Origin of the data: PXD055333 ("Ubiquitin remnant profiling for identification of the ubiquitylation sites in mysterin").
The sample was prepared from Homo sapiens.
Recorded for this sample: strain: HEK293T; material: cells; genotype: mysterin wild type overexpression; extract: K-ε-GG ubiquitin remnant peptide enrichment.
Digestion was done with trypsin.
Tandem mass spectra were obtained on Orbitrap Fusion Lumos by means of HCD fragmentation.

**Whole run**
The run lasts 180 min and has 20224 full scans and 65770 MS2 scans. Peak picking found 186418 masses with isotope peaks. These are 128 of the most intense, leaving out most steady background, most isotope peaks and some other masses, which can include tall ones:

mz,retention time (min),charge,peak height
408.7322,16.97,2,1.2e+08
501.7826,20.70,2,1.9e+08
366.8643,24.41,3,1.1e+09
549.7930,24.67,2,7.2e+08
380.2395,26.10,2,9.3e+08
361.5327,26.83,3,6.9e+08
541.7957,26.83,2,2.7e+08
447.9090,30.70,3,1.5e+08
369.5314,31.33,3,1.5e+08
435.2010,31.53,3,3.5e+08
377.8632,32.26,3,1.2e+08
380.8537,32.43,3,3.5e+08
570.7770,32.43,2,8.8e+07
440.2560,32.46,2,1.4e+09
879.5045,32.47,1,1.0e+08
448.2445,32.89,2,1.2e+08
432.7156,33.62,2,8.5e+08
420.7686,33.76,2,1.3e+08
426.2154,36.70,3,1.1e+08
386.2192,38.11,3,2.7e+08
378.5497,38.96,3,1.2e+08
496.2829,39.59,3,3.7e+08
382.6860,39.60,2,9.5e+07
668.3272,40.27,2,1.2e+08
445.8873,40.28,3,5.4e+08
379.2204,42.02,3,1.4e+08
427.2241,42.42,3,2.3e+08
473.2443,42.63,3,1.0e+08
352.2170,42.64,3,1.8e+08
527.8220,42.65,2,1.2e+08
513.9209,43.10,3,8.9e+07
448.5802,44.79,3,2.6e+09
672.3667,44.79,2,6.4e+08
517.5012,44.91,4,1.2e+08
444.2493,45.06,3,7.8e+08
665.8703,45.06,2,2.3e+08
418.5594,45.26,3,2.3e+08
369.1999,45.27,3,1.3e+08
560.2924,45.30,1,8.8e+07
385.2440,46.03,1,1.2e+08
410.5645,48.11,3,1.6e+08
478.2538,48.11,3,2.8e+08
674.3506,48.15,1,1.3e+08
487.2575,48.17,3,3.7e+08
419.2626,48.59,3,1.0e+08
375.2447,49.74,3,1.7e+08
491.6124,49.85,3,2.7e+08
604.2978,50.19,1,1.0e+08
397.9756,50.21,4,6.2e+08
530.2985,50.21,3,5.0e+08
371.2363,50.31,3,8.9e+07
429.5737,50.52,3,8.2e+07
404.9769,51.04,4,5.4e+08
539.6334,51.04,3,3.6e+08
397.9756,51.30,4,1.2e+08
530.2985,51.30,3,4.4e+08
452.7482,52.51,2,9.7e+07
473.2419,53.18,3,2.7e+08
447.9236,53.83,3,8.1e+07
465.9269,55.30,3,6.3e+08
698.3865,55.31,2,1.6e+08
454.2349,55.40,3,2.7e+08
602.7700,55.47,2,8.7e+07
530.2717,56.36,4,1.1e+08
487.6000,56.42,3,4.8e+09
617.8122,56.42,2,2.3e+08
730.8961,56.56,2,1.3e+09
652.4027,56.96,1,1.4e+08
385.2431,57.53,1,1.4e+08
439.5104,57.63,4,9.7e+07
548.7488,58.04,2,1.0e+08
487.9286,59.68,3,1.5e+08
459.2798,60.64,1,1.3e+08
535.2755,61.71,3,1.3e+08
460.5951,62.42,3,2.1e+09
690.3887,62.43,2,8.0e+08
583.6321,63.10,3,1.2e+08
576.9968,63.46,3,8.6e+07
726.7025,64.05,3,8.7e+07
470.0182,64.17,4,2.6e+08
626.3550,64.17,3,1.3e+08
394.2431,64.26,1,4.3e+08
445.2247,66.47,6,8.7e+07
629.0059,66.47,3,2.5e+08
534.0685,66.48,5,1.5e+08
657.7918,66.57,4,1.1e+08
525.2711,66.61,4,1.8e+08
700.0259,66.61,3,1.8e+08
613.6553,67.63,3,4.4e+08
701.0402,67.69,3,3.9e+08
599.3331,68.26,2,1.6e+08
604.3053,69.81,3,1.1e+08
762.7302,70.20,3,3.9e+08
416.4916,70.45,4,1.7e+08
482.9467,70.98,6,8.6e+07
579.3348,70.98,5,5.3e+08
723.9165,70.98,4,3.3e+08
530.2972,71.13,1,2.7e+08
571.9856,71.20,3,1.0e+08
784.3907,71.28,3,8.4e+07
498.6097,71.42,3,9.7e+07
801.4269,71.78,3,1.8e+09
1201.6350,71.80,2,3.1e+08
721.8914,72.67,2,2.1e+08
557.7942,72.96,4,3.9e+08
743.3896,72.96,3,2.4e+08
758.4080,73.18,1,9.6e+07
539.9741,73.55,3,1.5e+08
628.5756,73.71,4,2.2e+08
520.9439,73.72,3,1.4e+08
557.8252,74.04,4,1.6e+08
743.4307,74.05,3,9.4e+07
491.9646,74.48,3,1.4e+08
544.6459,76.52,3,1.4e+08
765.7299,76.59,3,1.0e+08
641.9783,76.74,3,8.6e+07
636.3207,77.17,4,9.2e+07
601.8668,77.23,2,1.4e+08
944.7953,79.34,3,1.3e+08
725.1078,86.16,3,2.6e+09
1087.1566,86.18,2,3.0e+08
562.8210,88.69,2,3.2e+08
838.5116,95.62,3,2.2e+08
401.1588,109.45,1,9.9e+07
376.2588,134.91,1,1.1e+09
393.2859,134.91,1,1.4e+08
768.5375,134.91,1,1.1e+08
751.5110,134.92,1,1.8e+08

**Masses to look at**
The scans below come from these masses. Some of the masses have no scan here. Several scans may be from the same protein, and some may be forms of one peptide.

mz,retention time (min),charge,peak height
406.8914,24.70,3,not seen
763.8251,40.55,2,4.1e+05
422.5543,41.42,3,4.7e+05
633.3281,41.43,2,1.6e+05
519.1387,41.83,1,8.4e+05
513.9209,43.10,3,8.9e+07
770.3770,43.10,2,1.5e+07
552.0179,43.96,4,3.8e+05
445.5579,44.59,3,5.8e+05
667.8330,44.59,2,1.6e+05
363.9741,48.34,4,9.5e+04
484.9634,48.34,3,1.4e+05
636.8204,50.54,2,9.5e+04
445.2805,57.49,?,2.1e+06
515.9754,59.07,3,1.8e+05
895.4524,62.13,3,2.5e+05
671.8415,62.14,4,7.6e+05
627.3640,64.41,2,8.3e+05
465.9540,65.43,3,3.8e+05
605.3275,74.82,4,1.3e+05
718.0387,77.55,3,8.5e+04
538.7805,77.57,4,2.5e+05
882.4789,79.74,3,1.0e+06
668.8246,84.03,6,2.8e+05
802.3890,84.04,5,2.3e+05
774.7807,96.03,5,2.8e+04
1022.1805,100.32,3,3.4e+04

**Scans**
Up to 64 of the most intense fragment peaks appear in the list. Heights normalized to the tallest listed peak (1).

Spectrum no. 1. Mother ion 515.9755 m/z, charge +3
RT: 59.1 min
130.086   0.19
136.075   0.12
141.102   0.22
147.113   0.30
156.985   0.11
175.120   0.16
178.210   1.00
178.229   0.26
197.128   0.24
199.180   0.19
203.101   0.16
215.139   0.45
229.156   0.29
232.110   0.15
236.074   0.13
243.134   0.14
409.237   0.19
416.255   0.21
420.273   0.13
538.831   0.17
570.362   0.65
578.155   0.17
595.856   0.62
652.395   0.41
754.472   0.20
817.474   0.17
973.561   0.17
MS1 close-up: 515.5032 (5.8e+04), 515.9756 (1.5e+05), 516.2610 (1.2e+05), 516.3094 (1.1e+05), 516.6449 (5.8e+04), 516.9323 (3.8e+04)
Explained peaks:
147.113: y1 +K
570.362: y5
595.856: y10++
652.395: y11++ +I
243.134: b2 +EL
130.086: y1-NH3
229.156: y2-NH3
215.139: a2
Candidate: ELIGK[GG]HAIPNLVK
Conf.: very likely
Competing matches: none in contention
Source protein: Catenin delta-1 (CTNND1, O60716)

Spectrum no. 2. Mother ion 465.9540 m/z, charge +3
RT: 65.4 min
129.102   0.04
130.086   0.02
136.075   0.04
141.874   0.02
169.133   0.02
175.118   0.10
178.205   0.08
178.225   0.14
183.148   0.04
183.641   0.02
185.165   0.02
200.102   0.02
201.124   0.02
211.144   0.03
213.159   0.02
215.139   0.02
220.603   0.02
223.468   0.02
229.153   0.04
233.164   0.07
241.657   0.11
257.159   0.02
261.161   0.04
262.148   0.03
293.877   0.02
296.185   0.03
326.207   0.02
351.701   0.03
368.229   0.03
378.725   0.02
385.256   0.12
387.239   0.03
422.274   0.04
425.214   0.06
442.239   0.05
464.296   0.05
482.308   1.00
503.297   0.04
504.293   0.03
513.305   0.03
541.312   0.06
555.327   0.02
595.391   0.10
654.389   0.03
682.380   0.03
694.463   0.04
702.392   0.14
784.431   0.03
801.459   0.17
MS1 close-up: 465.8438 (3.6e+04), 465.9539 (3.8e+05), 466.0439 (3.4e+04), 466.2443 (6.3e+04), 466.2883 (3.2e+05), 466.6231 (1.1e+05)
Explained peaks:
175.118: y1 +R
385.256: y3 +PL
482.308: y4 +P
241.657: y4++
595.391: y5 +L
694.463: y6 +V
261.161: b2 +FL
503.297: b3 +K[GG]
702.392: b5 +AQ
351.701: b5++
801.459: b6 +V
368.229: y3-NH3
464.296: y4-H2O
784.431: b6-NH3
233.164: a2
183.148: internal LP-CO
185.165: internal VL-CO
200.102: internal AQ
211.144: internal LP
213.159: internal VL
442.239: internal K[GG]AQ
541.312: internal K[GG]AQV
555.327: internal LK[GG]AQ
Candidate: FLK[GG]AQVLPPLR
Conf.: near certain
Competing matches: none in contention
Source protein: Chaperone Ric-8A (RIC8A, Q9NPQ8)

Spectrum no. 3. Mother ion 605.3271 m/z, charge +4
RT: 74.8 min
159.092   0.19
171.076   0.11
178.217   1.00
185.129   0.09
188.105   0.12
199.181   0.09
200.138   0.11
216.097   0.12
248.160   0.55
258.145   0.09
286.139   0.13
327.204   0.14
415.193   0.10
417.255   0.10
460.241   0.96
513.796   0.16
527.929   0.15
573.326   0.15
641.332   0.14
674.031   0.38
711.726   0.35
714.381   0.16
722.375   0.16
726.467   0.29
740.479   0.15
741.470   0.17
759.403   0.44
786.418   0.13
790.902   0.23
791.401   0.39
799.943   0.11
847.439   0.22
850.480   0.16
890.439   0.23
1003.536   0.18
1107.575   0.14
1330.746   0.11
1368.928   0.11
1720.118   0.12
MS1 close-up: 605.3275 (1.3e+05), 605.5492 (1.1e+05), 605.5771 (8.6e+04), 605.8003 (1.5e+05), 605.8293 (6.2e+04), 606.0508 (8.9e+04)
Explained peaks:
726.467: y5
513.796: y7++ +YH
722.375: y11++
790.902: y12++ +H
847.439: y13++ +I
674.031: y16+++ +VNI
711.726: y17+++ +I
286.139: b3 +DGI
258.145: a3
327.204: internal IVN
791.401: y12++ M+1
Candidate: DGIIVNIIHNTSDYHPK[GG]VLR
Conf.: very likely
Competing matches: none in contention
Source protein: TBC1 domain family member 31 (TBC1D31, Q96DN5)

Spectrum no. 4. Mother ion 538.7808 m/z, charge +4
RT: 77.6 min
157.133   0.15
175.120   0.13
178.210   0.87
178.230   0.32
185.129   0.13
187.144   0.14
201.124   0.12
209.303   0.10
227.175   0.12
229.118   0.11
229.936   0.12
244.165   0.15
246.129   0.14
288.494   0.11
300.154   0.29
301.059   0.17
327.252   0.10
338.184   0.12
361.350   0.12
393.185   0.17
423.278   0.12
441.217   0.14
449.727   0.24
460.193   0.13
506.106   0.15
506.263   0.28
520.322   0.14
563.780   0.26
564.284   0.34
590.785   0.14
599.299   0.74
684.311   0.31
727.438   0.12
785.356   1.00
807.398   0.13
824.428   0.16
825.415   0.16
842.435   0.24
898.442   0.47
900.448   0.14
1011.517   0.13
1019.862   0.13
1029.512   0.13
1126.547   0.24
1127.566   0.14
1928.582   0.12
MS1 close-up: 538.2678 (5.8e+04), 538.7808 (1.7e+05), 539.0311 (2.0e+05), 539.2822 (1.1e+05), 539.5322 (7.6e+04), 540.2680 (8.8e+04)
Explained peaks:
175.120: y1 +R
441.217: y3 +HE
684.311: y5 +NE
785.356: y6 +T
393.185: y6++
898.442: y7 +L
449.727: y7++
300.154: y7+++
1011.517: y8 +L
506.263: y8++
1126.547: y9 +D
563.780: y9++
599.299: y10++ +A
842.435: b7
590.785: y10-NH3++
824.428: b7-H2O
825.415: b7-NH3
157.133: internal AL-CO
185.129: internal AL
201.124: internal LS
227.175: internal LL
229.118: internal DL
564.284: y9++ M+1
Candidate: QEK[GG]ALSAIADLLTNEHER
Conf.: near certain
Competing matches: none in contention
Source protein: Catenin delta-1 (CTNND1, O60716)

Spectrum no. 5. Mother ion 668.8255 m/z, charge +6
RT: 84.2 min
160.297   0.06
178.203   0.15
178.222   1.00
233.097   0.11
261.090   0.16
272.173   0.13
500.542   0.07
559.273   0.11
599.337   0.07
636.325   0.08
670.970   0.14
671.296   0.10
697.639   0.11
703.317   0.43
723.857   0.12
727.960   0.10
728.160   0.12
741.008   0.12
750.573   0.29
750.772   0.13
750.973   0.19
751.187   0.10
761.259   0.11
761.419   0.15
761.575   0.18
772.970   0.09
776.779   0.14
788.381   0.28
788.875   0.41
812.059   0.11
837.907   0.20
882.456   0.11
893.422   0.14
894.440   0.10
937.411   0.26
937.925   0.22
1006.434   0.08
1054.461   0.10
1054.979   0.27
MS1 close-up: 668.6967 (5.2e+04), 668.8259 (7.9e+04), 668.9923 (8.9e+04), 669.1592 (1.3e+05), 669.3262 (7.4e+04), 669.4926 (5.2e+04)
Explained peaks:
272.173: y2 +PR
937.411: y14++
670.970: y15+++ +H
1054.461: y16++ +P
703.317: y16+++
741.008: y17+++ +I
261.090: b2 +ME
559.273: b10++
723.857: b13++ +LTD
788.381: b14++ +E
837.907: b15++ +V
894.440: b16++ +I
233.097: a2
788.875: b14++ M+1
Candidate: MEIVDHALHALTDEVIIPHSGWEREPNEDC[Carbamidomethyl]K[GG]PR
Conf.: very likely
Competing matches: none in contention
Source protein: Catenin delta-1 (CTNND1, O60716)

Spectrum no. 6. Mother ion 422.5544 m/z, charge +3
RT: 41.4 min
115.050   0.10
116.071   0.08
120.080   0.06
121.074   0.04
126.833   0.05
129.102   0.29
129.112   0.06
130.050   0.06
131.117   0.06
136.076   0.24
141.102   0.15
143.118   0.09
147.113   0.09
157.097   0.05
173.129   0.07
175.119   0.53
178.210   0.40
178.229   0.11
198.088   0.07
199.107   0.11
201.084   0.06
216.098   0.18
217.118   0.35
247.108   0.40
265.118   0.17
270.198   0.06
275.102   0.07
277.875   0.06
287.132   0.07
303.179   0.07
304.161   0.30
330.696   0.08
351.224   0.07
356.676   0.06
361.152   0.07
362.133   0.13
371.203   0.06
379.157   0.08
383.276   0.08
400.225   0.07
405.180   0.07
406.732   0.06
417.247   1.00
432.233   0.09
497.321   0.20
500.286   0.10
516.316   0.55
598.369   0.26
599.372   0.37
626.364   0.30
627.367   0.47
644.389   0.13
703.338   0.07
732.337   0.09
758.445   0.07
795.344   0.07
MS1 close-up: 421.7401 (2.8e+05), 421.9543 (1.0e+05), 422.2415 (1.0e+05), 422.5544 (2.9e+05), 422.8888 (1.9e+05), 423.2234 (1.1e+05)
Explained peaks:
175.119: y1 +R
304.161: y2 +E
417.247: y3 +L
516.316: y4 +V
758.445: y5 +K[GG]
287.132: y2-NH3
400.225: y3-NH3
275.102: b2-H2O
362.133: b3-H2O
732.337: b5-H2O
265.118: a2
136.076: immonium Y
Candidate: EYSQK[GG]VLER
Conf.: near certain
Competing matches: none in contention
Source protein: Tetratricopeptide repeat protein 9C (TTC9C, Q8N5M4)

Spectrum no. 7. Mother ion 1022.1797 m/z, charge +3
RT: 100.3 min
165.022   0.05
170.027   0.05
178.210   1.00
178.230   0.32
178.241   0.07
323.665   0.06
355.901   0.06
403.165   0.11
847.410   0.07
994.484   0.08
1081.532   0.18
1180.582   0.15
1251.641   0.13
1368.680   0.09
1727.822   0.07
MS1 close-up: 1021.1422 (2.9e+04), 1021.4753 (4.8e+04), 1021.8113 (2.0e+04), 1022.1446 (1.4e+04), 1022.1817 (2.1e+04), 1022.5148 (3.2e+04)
Explained peaks:
847.410: y7
994.484: y8 +F
1081.532: y9 +S
1180.582: y10 +V
1251.641: y11 +A
403.165: b3 +C[Carbamidomethyl]LE
Candidate: C[Carbamidomethyl]LELK[GG]PDNQTALMALAVSFTNESLQR selected as M+1
Conf.: toss-up
Competing matches: none in contention
Source protein: Peroxisomal targeting signal 1 receptor (PEX5, P50542), if the peptide is right

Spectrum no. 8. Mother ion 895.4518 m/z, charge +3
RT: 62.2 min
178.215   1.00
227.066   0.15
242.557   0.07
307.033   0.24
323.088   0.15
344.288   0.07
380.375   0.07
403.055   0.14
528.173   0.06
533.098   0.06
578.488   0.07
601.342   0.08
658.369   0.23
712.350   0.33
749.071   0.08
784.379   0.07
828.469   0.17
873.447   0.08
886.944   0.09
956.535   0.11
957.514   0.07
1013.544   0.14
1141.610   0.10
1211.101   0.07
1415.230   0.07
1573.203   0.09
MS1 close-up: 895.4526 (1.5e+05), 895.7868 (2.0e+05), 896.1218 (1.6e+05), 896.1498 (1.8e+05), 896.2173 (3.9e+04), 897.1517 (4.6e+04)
Explained peaks:
601.342: y4
658.369: y5 +G
828.469: y7 +GL
956.535: y9 +GA
1013.544: y10 +G
1141.610: y12 +GA
784.379: y16++
Candidate: YTPAYAHLVTPAEEGAGGAGLGPSK[GG]R
Conf.: very likely
Competing matches: none in contention
Source protein: Peroxisomal targeting signal 1 receptor (PEX5, P50542)

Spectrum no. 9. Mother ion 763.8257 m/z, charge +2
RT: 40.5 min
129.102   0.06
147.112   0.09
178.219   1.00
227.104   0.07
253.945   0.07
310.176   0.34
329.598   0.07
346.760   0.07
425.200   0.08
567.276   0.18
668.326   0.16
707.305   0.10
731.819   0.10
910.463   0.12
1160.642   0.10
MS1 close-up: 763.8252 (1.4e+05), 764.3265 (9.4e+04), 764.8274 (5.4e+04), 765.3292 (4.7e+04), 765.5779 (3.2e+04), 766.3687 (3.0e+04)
Explained peaks:
147.112: y1 +K
310.176: y2 +Y
425.200: y3 +D
567.276: y5 +AA
668.326: y6 +T
910.463: y7 +K[GG]
129.102: y1-H2O
Candidate: [Gln->pyro-Glu]-QM[Oxidation]NDEK[GG]TAADYK
Conf.: near certain
Competing matches: none in contention
Source protein: Ubiquitin-like protein NEDD8 (NEDD8, Q15843)

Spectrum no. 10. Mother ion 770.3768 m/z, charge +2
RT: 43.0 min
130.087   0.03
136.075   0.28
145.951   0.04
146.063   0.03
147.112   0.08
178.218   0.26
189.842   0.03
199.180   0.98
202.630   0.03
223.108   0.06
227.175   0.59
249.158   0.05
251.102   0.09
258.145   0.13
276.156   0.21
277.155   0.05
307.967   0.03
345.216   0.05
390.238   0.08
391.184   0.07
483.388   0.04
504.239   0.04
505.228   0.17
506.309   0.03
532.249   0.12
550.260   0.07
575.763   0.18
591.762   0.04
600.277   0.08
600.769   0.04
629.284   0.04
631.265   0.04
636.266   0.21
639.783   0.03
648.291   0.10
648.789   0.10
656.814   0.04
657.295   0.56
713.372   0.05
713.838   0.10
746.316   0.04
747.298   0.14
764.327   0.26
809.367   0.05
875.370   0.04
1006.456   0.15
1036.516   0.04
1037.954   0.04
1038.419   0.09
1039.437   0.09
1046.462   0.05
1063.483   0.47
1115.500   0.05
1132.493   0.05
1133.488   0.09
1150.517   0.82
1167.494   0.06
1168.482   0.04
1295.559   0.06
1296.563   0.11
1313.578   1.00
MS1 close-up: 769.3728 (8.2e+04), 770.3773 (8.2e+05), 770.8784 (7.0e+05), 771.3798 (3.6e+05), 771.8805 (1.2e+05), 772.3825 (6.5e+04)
Explained peaks:
147.112: y1 +K
276.156: y2 +E
391.184: y3 +D
505.228: y4 +N
636.266: y5 +M
764.327: y6 +Q
1006.456: y7 +K[GG]
1063.483: y8 +G
532.249: y8++
1150.517: y9 +S
575.763: y9++
1313.578: y10 +Y
657.295: y10++
713.838: y11++ +I
227.175: b2 +LI
390.238: b3 +Y
130.087: y1-NH3
258.145: y2-H2O
746.316: y6-H2O
747.298: y6-NH3
1046.462: y8-NH3
1132.493: y9-H2O
1133.488: y9-NH3
1295.559: y10-H2O
1296.563: y10-NH3
648.291: y10-H2O++
648.789: y10-NH3++
199.180: a2
223.108: internal YS-CO
251.102: internal YS
277.155: internal IY
550.260: internal YSGK[GG]
136.075: immonium Y
Candidate: LIYSGK[GG]QMNDEK
Conf.: near certain
Competing matches: none in contention
Source protein: Ubiquitin-like protein NEDD8 (NEDD8, Q15843)

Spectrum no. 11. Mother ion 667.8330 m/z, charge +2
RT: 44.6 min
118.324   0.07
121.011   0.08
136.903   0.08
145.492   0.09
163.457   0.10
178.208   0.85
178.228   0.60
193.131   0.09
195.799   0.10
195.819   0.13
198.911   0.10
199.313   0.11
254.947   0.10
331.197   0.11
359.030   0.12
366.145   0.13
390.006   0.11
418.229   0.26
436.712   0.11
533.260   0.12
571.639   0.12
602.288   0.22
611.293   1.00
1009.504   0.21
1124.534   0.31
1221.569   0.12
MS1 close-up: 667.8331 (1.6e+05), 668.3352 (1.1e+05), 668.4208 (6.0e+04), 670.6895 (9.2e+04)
Explained peaks:
331.197: y3 +PSK
418.229: y4 +S
533.260: y5 +D
1009.504: y8 +SFK[GG]
1124.534: y9 +D
1221.569: y10 +P
611.293: y10++
602.288: y10-H2O++
193.131: b2-H2O
Candidate: LPDSFK[GG]DSPSK
Conf.: near certain
Competing matches: none in contention
Source protein: Stomatin (STOM, P27105)

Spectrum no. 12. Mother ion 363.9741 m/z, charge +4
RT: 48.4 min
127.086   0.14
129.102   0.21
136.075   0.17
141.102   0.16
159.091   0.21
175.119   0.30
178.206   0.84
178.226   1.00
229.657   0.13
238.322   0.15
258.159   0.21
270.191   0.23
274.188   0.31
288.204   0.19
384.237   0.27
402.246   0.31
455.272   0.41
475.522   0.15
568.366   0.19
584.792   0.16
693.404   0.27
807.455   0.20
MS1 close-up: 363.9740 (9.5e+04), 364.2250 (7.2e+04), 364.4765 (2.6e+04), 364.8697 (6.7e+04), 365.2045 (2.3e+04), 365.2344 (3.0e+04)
Explained peaks:
175.119: y1 +R
274.188: y2 +V
402.246: y3 +Q
270.191: b2 +RI
384.237: b3 +N
455.272: b4 +A
568.366: b5 +L
127.086: b2-NH3++
Candidate: RINALK[GG]QLQVR
Conf.: near certain
Competing matches: none in contention
Source protein: Nucleosome assembly protein 1-like 4 (NAP1L4, Q99733)

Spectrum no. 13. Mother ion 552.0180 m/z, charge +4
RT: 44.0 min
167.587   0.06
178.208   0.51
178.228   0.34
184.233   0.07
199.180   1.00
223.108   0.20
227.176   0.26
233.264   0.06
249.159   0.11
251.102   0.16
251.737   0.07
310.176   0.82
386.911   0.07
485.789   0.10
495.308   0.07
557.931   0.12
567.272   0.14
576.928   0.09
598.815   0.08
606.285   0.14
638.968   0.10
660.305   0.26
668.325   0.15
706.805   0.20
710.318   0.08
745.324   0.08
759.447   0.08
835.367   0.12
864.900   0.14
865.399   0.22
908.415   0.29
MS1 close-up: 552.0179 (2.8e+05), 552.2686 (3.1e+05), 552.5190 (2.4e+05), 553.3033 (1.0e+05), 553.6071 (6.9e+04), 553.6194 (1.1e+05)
Compared with scan 10, this peptide measures about 665.30 Da heavier. Recurring here: scan 10's b2. Moved by the same mass, divided by the ion's charge: that scan's y8++ to 864.900 (y14++ here), y9++ to 908.415 (y15++ here).
Explained peaks:
310.176: y2 +YK
567.272: y5 +AAD
668.325: y6 +T
557.931: y13+++
864.900: y14++ +G
576.928: y14+++
908.415: y15++ +S
660.305: y16+++ +Y
227.176: b2 +LI
199.180: a2
223.108: internal YS-CO
251.102: internal YS
865.399: y14++ M+1
Candidate: LIYSGKQM[Oxidation]NDEK[GG]TAADYK
Conf.: toss-up
Competing matches: LIYSGK[GG]QM[Oxidation]NDEKTAADYK (long shot)
The fragments leave the site open.
Source protein: Ubiquitin-like protein NEDD8 (NEDD8, Q15843)

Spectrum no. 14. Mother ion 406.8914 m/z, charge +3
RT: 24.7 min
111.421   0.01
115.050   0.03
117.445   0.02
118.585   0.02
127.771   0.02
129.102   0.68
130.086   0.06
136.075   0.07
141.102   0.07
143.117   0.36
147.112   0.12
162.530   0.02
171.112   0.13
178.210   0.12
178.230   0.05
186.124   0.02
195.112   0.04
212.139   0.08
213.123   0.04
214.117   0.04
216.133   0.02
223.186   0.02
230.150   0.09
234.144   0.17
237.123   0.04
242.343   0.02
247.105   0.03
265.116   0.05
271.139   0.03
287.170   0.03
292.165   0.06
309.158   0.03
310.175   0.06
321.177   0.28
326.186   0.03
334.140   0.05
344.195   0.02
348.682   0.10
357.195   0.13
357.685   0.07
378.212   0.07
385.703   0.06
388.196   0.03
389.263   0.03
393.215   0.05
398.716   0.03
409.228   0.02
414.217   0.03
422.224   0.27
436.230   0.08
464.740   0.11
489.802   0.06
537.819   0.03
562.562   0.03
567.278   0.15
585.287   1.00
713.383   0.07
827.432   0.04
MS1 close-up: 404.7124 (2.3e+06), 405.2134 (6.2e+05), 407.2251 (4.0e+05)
Explained peaks: no assignments
Candidate: not identified

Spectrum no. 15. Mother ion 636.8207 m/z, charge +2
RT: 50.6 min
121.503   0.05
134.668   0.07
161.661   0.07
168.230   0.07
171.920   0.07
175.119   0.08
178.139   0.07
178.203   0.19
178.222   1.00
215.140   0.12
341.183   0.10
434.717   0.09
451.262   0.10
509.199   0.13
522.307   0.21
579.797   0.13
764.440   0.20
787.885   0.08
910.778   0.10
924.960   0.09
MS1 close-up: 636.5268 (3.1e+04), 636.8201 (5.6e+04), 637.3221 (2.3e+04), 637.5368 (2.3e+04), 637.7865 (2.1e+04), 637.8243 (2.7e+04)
Explained peaks:
175.119: y1 +R
451.262: y3 +LY
522.307: y4 +A
764.440: y5 +K[GG]
509.199: b5
Candidate: [Gln->pyro-Glu]-QPDNAK[GG]ALYR
Conf.: very likely
Competing matches: none in contention
Source protein: Tetratricopeptide repeat protein 9C (TTC9C, Q8N5M4)

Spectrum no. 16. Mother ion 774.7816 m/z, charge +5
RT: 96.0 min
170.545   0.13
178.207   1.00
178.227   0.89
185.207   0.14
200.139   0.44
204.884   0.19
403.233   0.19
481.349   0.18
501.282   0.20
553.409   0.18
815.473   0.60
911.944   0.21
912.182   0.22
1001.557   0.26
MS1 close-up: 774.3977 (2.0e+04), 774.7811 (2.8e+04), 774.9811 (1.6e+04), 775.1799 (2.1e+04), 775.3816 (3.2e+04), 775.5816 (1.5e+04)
Explained peaks:
403.233: y3 +VER
815.473: y6 +GIK[GG]
1001.557: y7 +W
501.282: y7++
200.139: a2
Candidate: NLSQILSDREEIAHNMQSTLDDATDAWGIK[GG]VER
Conf.: toss-up
Competing matches: none in contention
Source protein: Stomatin (STOM, P27105), if the peptide is right

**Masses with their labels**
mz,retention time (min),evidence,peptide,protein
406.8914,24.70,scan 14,no label,-
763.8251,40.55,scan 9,[Gln->pyro-Glu]-QM[Oxidation]NDEK[GG]TAADYK,NEDD8
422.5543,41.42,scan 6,EYSQK[GG]VLER,TTC9C
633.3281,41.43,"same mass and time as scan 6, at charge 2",EYSQK[GG]VLER,TTC9C
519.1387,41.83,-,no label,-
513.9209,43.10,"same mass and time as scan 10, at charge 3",LIYSGK[GG]QMNDEK,NEDD8
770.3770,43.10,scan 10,LIYSGK[GG]QMNDEK,NEDD8
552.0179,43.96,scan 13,LIYSGKQM[Oxidation]NDEK[GG]TAADYK (site uncertain),NEDD8
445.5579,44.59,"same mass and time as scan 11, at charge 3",LPDSFK[GG]DSPSK,STOM
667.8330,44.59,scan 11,LPDSFK[GG]DSPSK,STOM
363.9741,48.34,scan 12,RINALK[GG]QLQVR,NAP1L4
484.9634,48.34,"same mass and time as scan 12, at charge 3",RINALK[GG]QLQVR,NAP1L4
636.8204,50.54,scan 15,[Gln->pyro-Glu]-QPDNAK[GG]ALYR,TTC9C
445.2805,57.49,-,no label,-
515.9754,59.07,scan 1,ELIGK[GG]HAIPNLVK,CTNND1
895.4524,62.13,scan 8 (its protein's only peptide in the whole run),YTPAYAHLVTPAEEGAGGAGLGPSK[GG]R,PEX5 (rests on one peptide)
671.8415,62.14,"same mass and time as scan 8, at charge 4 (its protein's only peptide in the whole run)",YTPAYAHLVTPAEEGAGGAGLGPSK[GG]R,PEX5 (rests on one peptide)
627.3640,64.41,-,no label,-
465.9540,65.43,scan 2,FLK[GG]AQVLPPLR,RIC8A
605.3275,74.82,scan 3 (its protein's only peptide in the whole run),DGIIVNIIHNTSDYHPK[GG]VLR,TBC1D31 (rests on one peptide)
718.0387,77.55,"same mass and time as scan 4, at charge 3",QEK[GG]ALSAIADLLTNEHER,CTNND1
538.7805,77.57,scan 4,QEK[GG]ALSAIADLLTNEHER,CTNND1
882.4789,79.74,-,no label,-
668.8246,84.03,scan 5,MEIVDHALHALTDEVIIPHSGWEREPNEDC[Carbamidomethyl]K[GG]PR,CTNND1
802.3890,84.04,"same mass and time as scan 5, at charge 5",MEIVDHALHALTDEVIIPHSGWEREPNEDC[Carbamidomethyl]K[GG]PR,CTNND1
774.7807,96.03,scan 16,NLSQILSDREEIAHNMQSTLDDATDAWGIK[GG]VER (uncertain),"STOM, if the peptide is right"
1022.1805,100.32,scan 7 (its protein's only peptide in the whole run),C[Carbamidomethyl]LELK[GG]PDNQTALMALAVSFTNESLQR selected as M+1 (uncertain),"PEX5, if the peptide is right (rests on one peptide)"

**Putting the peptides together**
- Scans 1, 4 and 5: 3 peptides of Catenin delta-1 (CTNND1, O60716). These scans cover residues 487-519, 708-725 and 745-757 of its 968 residues.
- Scans 6 and 15: 2 peptides of Tetratricopeptide repeat protein 9C (TTC9C, Q8N5M4). These scans cover residues 95-113 of its 171 residues.
- Scans 9, 10 and 13: 3 peptides of Ubiquitin-like protein NEDD8 (NEDD8, Q15843). These scans cover residues 43-60 of its 81 residues.